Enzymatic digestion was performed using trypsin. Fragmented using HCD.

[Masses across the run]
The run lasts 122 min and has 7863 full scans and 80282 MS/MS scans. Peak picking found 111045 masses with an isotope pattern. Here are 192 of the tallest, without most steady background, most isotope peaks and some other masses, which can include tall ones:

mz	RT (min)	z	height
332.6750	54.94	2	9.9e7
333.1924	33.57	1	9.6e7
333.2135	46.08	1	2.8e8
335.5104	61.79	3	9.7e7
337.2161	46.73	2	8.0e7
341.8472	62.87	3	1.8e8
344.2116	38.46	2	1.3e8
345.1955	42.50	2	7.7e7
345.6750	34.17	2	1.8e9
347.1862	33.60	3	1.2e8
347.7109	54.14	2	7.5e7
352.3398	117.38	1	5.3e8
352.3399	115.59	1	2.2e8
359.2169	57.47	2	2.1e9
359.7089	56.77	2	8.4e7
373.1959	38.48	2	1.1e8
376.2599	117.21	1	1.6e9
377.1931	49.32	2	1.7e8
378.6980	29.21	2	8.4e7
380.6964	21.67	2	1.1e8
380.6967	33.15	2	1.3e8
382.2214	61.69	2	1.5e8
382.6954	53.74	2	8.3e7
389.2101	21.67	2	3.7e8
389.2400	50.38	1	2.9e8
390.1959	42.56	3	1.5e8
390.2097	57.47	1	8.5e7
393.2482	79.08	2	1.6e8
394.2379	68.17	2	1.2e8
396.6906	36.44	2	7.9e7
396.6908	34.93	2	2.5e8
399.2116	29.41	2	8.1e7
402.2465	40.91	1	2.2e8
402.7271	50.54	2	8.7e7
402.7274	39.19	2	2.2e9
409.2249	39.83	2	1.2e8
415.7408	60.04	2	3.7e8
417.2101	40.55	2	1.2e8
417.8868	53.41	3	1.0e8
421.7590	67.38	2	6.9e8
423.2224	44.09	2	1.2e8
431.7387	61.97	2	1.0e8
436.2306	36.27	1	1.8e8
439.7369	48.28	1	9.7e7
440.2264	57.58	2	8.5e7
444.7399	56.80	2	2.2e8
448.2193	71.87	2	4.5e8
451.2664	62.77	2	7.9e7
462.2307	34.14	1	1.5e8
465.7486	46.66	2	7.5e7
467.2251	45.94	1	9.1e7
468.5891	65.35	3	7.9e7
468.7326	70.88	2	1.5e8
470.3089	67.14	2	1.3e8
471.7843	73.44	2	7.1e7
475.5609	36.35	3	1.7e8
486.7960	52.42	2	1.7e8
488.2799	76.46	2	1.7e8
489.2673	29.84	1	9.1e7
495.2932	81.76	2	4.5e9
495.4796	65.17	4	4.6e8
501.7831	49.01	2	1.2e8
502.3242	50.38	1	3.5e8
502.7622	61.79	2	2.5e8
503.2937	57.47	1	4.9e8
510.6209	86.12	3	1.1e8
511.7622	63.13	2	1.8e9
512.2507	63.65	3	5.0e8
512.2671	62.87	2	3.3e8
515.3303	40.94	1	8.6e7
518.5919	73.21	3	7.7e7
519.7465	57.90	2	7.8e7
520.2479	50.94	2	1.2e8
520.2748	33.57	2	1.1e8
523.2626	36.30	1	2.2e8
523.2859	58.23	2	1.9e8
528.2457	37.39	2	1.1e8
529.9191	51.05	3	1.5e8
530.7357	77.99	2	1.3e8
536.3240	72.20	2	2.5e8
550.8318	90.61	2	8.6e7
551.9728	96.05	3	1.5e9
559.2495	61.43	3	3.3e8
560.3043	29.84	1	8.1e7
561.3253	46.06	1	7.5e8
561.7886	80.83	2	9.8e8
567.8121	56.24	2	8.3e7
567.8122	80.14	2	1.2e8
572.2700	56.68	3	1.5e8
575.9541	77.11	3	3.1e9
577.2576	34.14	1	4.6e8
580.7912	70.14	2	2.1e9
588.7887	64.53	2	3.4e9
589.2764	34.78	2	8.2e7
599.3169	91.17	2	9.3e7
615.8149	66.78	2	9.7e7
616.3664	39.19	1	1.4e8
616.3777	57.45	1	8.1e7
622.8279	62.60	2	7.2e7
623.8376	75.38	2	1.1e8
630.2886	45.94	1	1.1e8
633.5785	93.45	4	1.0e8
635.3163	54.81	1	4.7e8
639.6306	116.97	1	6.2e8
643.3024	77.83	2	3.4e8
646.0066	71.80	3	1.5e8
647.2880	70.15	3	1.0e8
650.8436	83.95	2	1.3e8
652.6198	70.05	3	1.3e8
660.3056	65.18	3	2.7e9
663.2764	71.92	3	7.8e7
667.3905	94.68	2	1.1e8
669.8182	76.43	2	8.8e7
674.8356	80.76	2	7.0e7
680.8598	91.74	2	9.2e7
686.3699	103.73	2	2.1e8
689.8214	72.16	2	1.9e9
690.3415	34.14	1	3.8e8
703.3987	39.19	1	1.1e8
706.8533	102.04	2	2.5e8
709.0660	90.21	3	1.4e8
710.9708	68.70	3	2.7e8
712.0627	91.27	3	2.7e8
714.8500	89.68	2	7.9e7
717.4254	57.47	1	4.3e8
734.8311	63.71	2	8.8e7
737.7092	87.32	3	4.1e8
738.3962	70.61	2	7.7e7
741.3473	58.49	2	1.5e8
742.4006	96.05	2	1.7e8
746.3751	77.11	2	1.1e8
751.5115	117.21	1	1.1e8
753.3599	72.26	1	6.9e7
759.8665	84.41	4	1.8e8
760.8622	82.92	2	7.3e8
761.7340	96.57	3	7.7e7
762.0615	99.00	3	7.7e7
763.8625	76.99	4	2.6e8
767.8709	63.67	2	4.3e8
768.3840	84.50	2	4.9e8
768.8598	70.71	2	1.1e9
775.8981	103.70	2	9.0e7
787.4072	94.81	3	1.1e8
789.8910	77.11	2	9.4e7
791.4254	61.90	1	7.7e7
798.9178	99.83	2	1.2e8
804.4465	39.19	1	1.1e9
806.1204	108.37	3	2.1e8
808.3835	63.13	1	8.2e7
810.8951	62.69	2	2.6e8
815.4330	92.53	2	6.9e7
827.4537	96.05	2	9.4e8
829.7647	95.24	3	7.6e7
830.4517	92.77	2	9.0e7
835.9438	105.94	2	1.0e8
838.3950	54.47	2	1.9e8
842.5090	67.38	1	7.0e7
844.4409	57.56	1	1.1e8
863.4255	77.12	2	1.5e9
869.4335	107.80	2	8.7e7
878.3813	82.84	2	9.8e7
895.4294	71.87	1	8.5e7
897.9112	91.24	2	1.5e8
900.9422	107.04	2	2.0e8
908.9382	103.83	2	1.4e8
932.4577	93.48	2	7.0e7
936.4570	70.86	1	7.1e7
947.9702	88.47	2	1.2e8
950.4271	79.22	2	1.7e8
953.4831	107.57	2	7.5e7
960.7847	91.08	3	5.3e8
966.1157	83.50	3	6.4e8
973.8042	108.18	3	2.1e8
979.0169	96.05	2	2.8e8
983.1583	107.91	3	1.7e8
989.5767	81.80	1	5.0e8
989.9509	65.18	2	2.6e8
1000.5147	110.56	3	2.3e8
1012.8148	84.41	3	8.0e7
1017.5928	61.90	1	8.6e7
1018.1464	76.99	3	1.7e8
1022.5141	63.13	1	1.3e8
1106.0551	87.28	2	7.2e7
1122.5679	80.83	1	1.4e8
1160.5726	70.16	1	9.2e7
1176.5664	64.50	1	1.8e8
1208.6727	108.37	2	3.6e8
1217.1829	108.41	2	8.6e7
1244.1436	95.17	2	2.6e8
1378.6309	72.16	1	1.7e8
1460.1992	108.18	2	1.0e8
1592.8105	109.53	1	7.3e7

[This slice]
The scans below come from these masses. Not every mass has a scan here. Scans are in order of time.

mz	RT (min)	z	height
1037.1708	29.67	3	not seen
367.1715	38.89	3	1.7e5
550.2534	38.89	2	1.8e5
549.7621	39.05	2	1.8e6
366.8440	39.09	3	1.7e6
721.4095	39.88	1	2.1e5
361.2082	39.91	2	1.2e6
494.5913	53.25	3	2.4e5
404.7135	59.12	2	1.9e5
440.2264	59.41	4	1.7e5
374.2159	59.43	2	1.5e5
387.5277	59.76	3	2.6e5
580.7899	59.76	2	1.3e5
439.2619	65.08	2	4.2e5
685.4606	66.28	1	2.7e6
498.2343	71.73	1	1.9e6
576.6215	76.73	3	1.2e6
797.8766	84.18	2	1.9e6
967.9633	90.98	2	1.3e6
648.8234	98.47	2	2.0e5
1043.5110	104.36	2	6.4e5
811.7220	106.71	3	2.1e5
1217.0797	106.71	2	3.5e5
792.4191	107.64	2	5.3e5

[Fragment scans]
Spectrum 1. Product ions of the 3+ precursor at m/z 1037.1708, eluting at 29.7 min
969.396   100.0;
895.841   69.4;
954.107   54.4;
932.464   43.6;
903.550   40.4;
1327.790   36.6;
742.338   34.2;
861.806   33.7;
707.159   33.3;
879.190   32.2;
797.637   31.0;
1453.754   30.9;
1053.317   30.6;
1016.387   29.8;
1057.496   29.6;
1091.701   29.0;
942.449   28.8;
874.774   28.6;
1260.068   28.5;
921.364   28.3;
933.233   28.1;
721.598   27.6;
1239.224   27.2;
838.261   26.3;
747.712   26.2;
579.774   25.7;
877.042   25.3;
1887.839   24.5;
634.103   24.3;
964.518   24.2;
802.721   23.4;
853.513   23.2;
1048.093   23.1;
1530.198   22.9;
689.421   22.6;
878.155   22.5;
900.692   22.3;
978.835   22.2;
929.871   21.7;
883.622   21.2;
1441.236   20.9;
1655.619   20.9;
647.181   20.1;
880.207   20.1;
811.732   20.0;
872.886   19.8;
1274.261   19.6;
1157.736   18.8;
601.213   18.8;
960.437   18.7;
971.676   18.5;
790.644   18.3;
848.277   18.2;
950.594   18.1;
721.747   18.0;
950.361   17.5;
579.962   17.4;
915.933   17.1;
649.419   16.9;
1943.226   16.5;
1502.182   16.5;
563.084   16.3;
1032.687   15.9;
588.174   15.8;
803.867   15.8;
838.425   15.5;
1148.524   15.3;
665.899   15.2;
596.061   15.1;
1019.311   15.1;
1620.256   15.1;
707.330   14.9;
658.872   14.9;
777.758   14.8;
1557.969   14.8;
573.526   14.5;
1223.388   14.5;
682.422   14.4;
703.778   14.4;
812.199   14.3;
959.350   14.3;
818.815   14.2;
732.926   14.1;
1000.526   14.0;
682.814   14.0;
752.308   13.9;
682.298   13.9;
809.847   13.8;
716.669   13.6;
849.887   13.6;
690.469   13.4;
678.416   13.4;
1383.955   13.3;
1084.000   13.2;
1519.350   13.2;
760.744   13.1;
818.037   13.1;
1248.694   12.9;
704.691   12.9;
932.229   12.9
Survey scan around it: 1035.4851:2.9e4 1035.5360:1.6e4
Annotation: no assignments
Leading candidate: no peptide assigned

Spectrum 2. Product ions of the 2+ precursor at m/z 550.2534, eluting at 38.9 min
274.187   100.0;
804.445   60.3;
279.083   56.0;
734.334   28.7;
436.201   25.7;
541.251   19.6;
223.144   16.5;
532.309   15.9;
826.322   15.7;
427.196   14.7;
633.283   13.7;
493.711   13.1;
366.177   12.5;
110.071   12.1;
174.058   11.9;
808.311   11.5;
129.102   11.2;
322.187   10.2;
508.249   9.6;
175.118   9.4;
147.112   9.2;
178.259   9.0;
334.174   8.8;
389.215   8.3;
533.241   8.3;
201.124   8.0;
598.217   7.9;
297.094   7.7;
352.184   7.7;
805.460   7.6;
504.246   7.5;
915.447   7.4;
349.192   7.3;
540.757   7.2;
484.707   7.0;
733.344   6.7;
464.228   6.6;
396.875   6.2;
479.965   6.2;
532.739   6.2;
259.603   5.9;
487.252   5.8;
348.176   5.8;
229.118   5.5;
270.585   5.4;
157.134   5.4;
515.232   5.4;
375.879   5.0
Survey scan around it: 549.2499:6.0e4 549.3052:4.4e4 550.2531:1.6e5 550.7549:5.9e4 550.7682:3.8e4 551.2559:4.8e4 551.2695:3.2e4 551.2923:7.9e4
Annotation:
y1 +R	175.118
y2 +V	274.187
y3 +D	389.215
y4 +N(+0.98)	504.246
y5 +E	633.283
y6 +T	734.334
y7^2 +H	436.201
y8^2 +D	493.711
b2 +LD	229.118
b3 +H	366.177
b7	826.322
y7-18^2	427.196
y8-18^2	484.707
b7-18	808.311
a2	201.124
prec-18^2	541.251
Imm-H	110.071
Leading candidate: LDHTEN(+0.98)DVR
Chance of being right: 0.99

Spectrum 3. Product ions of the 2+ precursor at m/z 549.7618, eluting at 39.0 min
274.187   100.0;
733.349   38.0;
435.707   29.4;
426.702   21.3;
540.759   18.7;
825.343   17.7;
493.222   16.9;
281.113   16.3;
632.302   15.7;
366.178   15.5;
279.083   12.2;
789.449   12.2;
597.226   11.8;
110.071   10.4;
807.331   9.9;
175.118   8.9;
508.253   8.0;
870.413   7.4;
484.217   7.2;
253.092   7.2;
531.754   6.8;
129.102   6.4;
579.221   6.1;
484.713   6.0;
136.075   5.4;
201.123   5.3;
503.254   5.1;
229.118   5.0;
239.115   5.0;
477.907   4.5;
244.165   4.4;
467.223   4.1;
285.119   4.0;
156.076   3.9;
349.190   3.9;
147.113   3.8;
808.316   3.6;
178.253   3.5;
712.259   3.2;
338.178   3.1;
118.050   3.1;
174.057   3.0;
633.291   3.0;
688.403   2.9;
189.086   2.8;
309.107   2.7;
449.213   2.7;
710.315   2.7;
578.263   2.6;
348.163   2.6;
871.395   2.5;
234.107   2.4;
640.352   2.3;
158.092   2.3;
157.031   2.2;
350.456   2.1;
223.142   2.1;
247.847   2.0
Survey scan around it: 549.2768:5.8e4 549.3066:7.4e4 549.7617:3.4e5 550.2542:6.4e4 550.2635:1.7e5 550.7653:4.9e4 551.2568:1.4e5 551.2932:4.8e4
Against scan 2, this peptide measures about 0.98 Da lighter. Shared peaks include that scan's b2, b3, y1 and y2. Shifted by that mass, divided by the ion's charge: that scan's b7 to 825.343, y4 to 503.254, y5 to 632.302, y6 to 733.349, y7^2 to 435.707.
Annotation:
y1 +R	175.118
y2 +V	274.187
y4 +ND	503.254
y5 +E	632.302
y6 +T	733.349
y7 +H	870.413
y7^2	435.707
y8^2 +D	493.222
b2 +LD	229.118
b3 +H	366.178
b4 +T	467.223
b6 +EN	710.315
b7 +D	825.343
y1-17	158.092
y7-18^2	426.702
y8-18^2	484.217
y8-17^2	484.713
b3-18	348.163
b4-18	449.213
b5-18	578.263
b7-18	807.331
b7-17	808.316
a2	201.123
a3	338.178
prec-18^2	540.759
internal-HT	239.115
internal-DH	253.092
Imm-H	110.071
Leading candidate: LDHTENDVR
Chance of being right: 0.99

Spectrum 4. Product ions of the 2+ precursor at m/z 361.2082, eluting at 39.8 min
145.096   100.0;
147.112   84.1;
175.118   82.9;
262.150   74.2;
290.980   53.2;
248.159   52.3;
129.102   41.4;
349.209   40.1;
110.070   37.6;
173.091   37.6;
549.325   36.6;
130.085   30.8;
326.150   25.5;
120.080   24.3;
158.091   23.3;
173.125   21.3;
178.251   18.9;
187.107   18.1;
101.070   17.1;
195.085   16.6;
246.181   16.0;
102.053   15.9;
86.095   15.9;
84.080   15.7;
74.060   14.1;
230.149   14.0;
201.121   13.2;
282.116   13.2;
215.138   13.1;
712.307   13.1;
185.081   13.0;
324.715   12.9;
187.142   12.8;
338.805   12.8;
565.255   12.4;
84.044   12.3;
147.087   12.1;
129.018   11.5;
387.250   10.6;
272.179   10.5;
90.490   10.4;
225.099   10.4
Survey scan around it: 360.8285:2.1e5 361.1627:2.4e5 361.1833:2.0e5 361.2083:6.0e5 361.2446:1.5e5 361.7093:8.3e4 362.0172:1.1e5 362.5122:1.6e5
Annotation:
y1 +K	147.112
y2 +T	248.159
y3 +T	349.209
y5 +SL	549.325
b2 +TA	173.091
y1-18	129.102
y1-17	130.085
y2-18	230.149
a1	74.060
a2	145.096
Imm-K-17	84.080
Imm-L/I	86.095
Leading candidate: TASLTTK
Chance of being right: 0.90

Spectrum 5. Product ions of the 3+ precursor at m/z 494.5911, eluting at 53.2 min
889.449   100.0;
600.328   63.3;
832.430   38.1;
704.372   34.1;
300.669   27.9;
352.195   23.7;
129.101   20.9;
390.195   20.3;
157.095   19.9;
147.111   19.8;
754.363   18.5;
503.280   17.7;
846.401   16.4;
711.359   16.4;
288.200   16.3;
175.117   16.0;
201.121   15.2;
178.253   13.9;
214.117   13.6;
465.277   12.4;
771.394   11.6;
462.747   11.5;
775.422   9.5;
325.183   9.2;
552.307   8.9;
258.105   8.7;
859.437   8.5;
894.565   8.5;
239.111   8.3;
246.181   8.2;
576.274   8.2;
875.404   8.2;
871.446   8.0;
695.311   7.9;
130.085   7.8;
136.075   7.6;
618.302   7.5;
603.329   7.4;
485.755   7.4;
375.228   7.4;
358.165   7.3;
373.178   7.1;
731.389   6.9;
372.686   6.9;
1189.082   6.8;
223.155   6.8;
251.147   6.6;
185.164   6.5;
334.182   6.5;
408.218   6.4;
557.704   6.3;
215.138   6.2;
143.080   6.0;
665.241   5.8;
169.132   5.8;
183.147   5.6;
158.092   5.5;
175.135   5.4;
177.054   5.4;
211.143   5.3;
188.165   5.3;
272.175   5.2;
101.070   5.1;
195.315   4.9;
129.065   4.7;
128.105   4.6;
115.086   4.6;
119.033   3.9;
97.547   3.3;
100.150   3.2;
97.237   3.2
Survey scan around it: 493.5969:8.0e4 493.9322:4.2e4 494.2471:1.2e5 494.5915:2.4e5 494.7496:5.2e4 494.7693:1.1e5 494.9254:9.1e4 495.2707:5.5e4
Annotation:
y1 +K	147.111
y3 +NE	390.195
y4 +I	503.280
y5 +P	600.328
y5^2	300.669
b2 +IT	215.138
b3 +H	352.195
b4 +I	465.277
b5 +S	552.307
b7 +SD	754.363
y1-18	129.101
y1-17	130.085
y6-17	711.359
b3-18	334.182
internal-PIN	325.183
Imm-Q	101.070
Leading candidate: ITHISSDQPINEK
Chance of being right: 0.99

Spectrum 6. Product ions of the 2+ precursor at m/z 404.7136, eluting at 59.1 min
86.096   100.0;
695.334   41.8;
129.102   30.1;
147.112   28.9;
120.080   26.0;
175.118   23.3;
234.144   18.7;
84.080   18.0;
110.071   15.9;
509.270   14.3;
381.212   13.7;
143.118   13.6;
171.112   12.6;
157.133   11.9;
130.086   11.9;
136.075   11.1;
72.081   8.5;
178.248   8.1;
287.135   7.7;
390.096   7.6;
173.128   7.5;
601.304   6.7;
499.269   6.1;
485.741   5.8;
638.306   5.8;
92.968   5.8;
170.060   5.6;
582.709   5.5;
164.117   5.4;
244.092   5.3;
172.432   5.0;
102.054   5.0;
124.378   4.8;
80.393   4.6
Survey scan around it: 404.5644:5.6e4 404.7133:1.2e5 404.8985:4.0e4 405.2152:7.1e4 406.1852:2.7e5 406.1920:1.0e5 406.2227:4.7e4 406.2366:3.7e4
Annotation:
y1 +K	147.112
y2 +S	234.144
y3 +F	381.212
y5 +GA	509.270
y6 +E	638.306
y7 +G	695.334
b2 +IG	171.112
y1-18	129.102
y1-17	130.086
a2	143.118
internal-GEG	244.092
Imm-K-17	84.080
Imm-L/I	86.096
Imm-E	102.054
Imm-F	120.080
Leading candidate: IGEGAFSK
Chance of being right: 0.99

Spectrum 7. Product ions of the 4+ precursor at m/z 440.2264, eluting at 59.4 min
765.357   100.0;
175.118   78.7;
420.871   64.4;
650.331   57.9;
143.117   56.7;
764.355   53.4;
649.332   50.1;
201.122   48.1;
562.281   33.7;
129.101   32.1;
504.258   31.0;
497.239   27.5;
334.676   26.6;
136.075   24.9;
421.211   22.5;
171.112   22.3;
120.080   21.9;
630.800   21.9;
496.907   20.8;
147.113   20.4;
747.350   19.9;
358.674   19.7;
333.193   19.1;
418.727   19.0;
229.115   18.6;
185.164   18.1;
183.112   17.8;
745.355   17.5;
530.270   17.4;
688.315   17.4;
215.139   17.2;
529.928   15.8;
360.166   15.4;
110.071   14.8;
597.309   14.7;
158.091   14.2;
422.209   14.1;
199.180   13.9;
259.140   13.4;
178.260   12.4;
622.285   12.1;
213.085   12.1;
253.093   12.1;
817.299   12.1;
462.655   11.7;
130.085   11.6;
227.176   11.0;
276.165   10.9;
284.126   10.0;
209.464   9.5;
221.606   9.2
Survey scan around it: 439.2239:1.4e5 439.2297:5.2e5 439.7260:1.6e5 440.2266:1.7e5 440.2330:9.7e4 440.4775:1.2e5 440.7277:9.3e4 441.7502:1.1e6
Annotation:
y1 +R	175.118
y2 +T	276.165
y4 +MP	504.258
y6^2 +PD	358.674
y11^2	630.800
y11^3	420.871
y12^2 +D	688.315
y13^3 +L	496.907
y14^3 +V	529.928
b2 +GL	171.112
y1-17	158.091
y2-17	259.140
y11-17^2	622.285
a2	143.117
Imm-H	110.071
y13^3 iso1	497.239
Leading candidate: GLVLDHGGRHPDMPTR
Chance of being right: 0.99

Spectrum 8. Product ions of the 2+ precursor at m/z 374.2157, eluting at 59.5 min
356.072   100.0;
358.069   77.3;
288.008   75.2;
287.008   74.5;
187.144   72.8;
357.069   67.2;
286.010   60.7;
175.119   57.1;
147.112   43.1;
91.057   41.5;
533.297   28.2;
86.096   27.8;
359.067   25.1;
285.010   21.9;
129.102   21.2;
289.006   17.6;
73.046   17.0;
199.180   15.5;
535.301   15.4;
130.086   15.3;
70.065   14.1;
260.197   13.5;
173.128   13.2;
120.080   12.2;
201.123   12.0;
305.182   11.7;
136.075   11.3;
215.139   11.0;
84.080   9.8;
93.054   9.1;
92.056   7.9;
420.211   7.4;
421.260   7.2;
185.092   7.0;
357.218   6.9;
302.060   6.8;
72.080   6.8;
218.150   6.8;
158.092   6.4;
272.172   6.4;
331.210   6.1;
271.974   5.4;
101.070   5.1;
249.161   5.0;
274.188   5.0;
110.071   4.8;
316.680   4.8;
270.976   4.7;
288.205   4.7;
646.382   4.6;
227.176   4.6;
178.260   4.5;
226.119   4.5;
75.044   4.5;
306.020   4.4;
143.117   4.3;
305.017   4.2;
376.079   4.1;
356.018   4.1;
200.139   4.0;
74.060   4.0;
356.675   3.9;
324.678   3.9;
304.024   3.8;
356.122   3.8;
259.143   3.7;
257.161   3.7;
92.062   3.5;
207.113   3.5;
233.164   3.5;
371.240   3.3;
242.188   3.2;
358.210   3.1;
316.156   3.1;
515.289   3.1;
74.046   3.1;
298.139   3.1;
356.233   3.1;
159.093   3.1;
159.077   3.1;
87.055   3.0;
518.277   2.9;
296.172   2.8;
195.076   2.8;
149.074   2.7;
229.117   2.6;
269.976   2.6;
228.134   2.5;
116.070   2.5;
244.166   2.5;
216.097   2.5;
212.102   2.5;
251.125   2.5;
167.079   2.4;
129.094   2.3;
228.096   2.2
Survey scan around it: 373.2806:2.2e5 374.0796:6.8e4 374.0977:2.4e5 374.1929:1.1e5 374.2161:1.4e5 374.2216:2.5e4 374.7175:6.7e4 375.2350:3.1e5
Annotation:
y1 +K	147.112
y2 +A	218.150
y3 +S	305.182
y4 +D	420.211
y5 +L	533.297
y6 +L	646.382
b2 +TL	215.139
y1-18	129.102
y1-17	130.086
y2-18	200.139
y2-17	201.123
y5-18	515.289
a1	74.060
a2	187.144
Imm-K-17	84.080
Imm-L/I	86.096
Leading candidate: TLLDSAK
Chance of being right: 0.99

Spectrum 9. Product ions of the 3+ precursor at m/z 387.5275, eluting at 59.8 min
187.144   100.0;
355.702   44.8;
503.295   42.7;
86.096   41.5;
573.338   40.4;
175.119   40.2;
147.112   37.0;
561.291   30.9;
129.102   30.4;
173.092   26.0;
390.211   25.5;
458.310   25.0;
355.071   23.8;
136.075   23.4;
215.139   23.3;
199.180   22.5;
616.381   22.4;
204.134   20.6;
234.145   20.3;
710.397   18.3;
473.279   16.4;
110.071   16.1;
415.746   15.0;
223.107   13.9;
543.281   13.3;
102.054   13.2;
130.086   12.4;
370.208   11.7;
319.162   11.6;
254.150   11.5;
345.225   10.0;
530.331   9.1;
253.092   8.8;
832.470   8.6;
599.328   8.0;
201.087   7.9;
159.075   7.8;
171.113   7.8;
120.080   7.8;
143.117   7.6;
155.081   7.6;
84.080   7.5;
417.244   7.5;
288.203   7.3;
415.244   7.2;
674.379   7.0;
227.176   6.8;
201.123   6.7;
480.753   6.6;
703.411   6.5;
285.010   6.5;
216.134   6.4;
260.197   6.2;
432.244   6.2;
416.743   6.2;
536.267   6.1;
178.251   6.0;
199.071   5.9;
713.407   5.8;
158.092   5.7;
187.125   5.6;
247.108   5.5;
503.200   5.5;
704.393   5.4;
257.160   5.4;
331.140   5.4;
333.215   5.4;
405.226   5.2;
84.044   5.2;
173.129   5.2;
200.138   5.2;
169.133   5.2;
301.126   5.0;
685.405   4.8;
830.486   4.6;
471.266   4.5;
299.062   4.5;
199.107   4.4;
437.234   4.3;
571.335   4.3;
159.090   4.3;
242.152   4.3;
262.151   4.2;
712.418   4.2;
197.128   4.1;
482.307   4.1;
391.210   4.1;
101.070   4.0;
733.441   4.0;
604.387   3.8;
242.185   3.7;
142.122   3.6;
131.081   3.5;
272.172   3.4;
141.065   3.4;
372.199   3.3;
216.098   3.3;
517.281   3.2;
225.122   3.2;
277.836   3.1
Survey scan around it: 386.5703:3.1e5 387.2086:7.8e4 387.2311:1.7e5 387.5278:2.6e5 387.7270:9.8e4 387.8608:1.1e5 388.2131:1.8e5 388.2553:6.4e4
Annotation:
y1 +R	175.119
y3 +AV	345.225
y4 +L	458.310
y5 +D	573.338
y6 +H	710.397
y6^2	355.702
y7^2 +Y	437.234
y8^2 +S	480.753
b2 +AE	201.087
y1-17	158.092
y2-17	257.160
y9-18^2	536.267
a2	173.092
Imm-E-18	84.044
Imm-L/I	86.096
Imm-E	102.054
Imm-H	110.071
Imm-Y	136.075
Leading candidate: AESYHDLAVR
Chance of being right: 0.99

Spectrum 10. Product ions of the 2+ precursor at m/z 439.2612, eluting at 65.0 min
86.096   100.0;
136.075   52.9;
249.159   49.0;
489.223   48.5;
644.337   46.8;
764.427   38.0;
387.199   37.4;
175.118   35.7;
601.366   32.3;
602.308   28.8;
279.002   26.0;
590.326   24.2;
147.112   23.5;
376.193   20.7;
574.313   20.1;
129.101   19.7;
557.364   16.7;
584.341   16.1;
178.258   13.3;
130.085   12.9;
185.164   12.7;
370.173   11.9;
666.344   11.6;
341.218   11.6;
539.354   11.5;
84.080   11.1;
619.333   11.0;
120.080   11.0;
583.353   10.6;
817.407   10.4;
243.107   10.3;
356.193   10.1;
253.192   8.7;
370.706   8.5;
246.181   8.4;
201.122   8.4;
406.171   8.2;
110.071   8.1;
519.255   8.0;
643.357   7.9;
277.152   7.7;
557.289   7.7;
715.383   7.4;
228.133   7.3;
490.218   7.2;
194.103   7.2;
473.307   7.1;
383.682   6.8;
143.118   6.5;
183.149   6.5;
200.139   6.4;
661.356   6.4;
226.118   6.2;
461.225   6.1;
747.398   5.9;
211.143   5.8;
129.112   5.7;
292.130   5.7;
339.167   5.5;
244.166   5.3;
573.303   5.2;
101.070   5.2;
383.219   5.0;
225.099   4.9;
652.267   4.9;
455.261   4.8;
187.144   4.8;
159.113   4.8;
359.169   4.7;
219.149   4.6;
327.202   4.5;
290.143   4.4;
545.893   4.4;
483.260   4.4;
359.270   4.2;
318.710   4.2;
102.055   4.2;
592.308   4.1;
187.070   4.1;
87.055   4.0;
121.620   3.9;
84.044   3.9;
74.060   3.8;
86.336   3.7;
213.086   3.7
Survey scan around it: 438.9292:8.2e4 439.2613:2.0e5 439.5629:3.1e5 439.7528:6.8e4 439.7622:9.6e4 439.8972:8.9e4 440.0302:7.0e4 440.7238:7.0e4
Annotation:
y1 +K	147.112
y2 +V	246.181
y4 +NI	473.307
y5 +Q	601.366
y6 +Y	764.427
b2 +LY	277.152
b4 +QN	519.255
y1-18	129.101
y1-17	130.085
y5-17	584.341
y6-17	747.398
b3-18	387.199
a2	249.159
internal-NIV	327.202
internal-QNI	356.193
internal-YQN	406.171
internal-QNIV	455.261
Imm-Q-17	84.044
Imm-K-17	84.080
Imm-L/I	86.096
Imm-N	87.055
Imm-Q	101.070
Imm-Y	136.075
Leading candidate: LYQNIVK
Chance of being right: 0.95

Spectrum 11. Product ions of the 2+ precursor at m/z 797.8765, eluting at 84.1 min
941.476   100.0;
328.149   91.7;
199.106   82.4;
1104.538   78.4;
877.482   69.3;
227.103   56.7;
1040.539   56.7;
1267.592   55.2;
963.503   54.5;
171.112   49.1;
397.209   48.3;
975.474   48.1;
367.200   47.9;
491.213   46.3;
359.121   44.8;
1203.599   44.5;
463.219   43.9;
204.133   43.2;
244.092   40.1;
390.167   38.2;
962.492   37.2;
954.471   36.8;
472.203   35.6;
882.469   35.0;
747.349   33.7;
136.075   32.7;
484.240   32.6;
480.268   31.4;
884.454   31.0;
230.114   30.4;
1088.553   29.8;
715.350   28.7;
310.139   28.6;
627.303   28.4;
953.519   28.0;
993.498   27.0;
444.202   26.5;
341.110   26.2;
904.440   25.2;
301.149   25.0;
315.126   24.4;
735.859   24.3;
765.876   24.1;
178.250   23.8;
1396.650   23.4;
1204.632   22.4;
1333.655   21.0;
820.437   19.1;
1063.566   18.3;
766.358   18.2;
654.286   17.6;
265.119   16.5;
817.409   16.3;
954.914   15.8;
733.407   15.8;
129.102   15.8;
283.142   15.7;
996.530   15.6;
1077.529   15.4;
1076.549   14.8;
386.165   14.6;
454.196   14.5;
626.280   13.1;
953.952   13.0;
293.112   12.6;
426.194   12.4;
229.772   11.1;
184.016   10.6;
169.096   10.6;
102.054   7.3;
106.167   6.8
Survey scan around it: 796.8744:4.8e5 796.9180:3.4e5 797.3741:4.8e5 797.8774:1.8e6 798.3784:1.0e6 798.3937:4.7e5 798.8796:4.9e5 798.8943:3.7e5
Annotation:
y2 +GK	204.133
y3 +Y	367.200
y8	884.454
y9 +G	941.476
y10 +Y	1104.538
y11 +Y	1267.592
y12 +E	1396.650
y13^2 +P	747.349
b2 +TP	199.106
b3 +E	328.149
b4 +Y	491.213
b5 +Y	654.286
y1-18	129.102
y9-64	877.482
y10-64	1040.539
y11-64	1203.599
y13-64^2	715.350
b3-18	310.139
a2	171.112
a4	463.219
a5	626.280
prec-64^2	765.876
internal-PEY	390.167
Imm-E	102.054
Imm-Y	136.075
Leading candidate: TPEYYGSGLM(+15.99)LYGK
Chance of being right: 0.99

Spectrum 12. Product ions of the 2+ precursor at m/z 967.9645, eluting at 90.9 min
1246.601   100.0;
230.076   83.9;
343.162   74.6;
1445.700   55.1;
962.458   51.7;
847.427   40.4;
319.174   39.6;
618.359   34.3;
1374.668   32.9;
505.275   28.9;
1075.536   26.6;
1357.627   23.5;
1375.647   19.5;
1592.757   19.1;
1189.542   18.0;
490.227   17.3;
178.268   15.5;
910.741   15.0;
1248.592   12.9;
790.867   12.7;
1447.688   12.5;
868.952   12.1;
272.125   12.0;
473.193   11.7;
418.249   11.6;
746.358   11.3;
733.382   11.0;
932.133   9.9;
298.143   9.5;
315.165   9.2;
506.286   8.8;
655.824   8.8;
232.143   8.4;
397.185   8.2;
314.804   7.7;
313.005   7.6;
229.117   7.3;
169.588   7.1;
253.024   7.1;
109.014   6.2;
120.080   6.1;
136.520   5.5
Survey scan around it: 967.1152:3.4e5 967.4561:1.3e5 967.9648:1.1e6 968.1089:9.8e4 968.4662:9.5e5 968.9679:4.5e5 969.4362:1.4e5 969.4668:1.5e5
Annotation:
y2 +GR	232.143
y3 +S	319.174
y4 +V	418.249
y5 +S	505.275
y6 +L	618.359
y7 +D	733.382
y8 +N	847.427
y9 +D	962.458
y10 +I	1075.536
y12 +GN	1246.601
y13 +Q	1374.668
y14 +A	1445.700
y15 +F	1592.757
b2 +DN	230.076
b3 +L	343.162
b4 +F	490.227
b7 +AQG	746.358
y13-17	1357.627
a3	315.165
internal-ID	229.117
Imm-F	120.080
Leading candidate: DNLFAQGNIDNDLSVSGR
Chance of being right: 0.99

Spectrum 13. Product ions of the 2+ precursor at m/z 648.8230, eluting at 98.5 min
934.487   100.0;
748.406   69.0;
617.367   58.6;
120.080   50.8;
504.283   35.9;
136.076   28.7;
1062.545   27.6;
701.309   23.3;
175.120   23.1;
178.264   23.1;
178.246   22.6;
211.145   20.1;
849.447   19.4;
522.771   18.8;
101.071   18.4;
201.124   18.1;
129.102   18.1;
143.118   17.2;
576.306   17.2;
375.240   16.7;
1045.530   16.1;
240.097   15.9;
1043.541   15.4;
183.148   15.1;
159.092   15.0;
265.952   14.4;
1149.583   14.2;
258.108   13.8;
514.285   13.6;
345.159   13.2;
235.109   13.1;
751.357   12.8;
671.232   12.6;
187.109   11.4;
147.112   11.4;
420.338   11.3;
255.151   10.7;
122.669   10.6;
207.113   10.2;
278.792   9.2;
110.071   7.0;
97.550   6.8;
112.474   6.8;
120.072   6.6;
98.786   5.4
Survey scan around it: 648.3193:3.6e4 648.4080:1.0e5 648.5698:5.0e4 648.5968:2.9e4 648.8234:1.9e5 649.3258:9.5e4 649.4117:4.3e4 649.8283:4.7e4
Annotation:
y1 +R	175.120
y3 +SL	375.240
y4 +E	504.283
y5 +I	617.367
y6 +M	748.406
y7 +W	934.487
y8 +Q	1062.545
y9 +S	1149.583
b2 +FS	235.109
y8-17	1045.530
y8-18^2	522.771
b3-18	345.159
a2	207.113
internal-SL	201.124
Imm-Q	101.071
Imm-F	120.080
Imm-W	159.092
Leading candidate: FSQWMIESLR
Chance of being right: 0.99

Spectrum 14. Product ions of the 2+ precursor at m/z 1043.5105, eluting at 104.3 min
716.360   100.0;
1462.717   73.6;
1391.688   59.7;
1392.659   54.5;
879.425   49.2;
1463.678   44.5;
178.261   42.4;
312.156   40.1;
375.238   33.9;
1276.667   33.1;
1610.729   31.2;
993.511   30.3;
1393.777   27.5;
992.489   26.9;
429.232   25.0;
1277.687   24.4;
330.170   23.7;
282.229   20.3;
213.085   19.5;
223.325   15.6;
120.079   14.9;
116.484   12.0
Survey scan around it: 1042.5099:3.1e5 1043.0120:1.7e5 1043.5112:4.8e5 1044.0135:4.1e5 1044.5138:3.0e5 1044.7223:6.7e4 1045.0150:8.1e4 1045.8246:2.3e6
Annotation:
y3 +ISR	375.238
y6 +PED	716.360
y7 +Y	879.425
y8 +L	992.489
y11 +GNI	1276.667
y12 +N(+0.98)	1391.688
y13 +A	1462.717
b3 +ETV	330.170
b2-18	213.085
b3-18	312.156
Imm-F	120.079
Leading candidate: ETVFFAN(+0.98)GNILYPEDISR
Chance of being right: 0.90

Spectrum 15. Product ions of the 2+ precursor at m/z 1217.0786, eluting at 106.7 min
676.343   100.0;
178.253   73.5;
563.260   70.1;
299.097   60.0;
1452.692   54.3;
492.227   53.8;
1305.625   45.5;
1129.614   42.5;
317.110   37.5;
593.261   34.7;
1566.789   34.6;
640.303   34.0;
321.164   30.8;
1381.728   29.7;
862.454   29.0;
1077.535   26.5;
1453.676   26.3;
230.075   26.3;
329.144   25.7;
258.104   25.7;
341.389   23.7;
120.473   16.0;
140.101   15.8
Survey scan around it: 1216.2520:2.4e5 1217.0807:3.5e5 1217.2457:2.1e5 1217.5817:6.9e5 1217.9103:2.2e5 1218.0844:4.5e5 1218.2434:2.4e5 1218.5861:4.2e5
Annotation:
y2 +C[+71.0371]K	321.164
y4 +GN	492.227
y5 +A	563.260
y6 +L	676.343
y8 +SV	862.454
y10 +TN	1077.535
y12 +NN	1305.625
y13 +F	1452.692
b2 +DN	230.075
b3 +S	317.110
b5 +LY	593.261
b3-18	299.097
Leading candidate: DNSLYFQLFNNTNSVLAGNC[+71.0371]K
Chance of being right: 0.90

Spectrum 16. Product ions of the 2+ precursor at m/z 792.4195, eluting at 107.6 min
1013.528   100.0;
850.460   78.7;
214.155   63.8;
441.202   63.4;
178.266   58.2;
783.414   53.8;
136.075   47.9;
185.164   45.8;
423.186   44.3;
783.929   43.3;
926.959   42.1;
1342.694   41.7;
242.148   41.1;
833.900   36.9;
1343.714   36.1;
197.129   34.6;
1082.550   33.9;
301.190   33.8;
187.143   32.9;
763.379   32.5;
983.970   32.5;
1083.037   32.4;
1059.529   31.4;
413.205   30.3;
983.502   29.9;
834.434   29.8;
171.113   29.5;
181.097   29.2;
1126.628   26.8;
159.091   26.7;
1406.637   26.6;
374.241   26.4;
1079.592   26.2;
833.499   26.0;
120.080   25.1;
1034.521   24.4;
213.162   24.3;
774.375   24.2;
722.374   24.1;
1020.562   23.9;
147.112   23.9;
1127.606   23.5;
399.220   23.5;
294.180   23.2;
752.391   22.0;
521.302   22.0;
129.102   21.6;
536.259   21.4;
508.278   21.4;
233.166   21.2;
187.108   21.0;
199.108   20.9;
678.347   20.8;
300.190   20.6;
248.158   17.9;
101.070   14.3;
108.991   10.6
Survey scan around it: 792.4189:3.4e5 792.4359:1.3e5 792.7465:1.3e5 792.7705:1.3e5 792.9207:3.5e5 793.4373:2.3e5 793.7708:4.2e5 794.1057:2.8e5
Annotation:
y1 +K	147.112
y3 +NL	374.241
y4 +F	521.302
y7 +SEI	850.460
y8 +Y	1013.528
y9 +L	1126.628
y11 +DT	1342.694
b2 +QL	242.148
y1-18	129.102
b4-17	441.202
a1	101.070
a2	214.155
prec-18^2	783.414
Imm-F	120.080
Imm-Y	136.075
Leading candidate: QLDTLYSEIFNLK
Chance of being right: 0.99

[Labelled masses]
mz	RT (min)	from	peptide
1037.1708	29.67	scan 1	not assigned
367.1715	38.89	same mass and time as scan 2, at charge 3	LDHTEN(+0.98)DVR
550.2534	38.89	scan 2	LDHTEN(+0.98)DVR
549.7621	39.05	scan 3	LDHTENDVR
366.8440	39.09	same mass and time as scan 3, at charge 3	LDHTENDVR
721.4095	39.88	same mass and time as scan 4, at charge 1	TASLTTK
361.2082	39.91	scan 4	TASLTTK
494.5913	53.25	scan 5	ITHISSDQPINEK
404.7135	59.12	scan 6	IGEGAFSK
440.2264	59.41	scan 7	GLVLDHGGRHPDMPTR
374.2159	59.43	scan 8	TLLDSAK
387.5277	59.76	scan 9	AESYHDLAVR
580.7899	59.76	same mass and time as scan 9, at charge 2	AESYHDLAVR
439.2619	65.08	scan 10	LYQNIVK
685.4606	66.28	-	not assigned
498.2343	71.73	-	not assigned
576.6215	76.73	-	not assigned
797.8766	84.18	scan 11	TPEYYGSGLM(+15.99)LYGK
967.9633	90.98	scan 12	DNLFAQGNIDNDLSVSGR
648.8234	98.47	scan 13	FSQWMIESLR
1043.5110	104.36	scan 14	ETVFFAN(+0.98)GNILYPEDISR
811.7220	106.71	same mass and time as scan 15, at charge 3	DNSLYFQLFNNTNSVLAGNC[+71.0371]K
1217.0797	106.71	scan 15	DNSLYFQLFNNTNSVLAGNC[+71.0371]K
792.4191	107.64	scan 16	QLDTLYSEIFNLK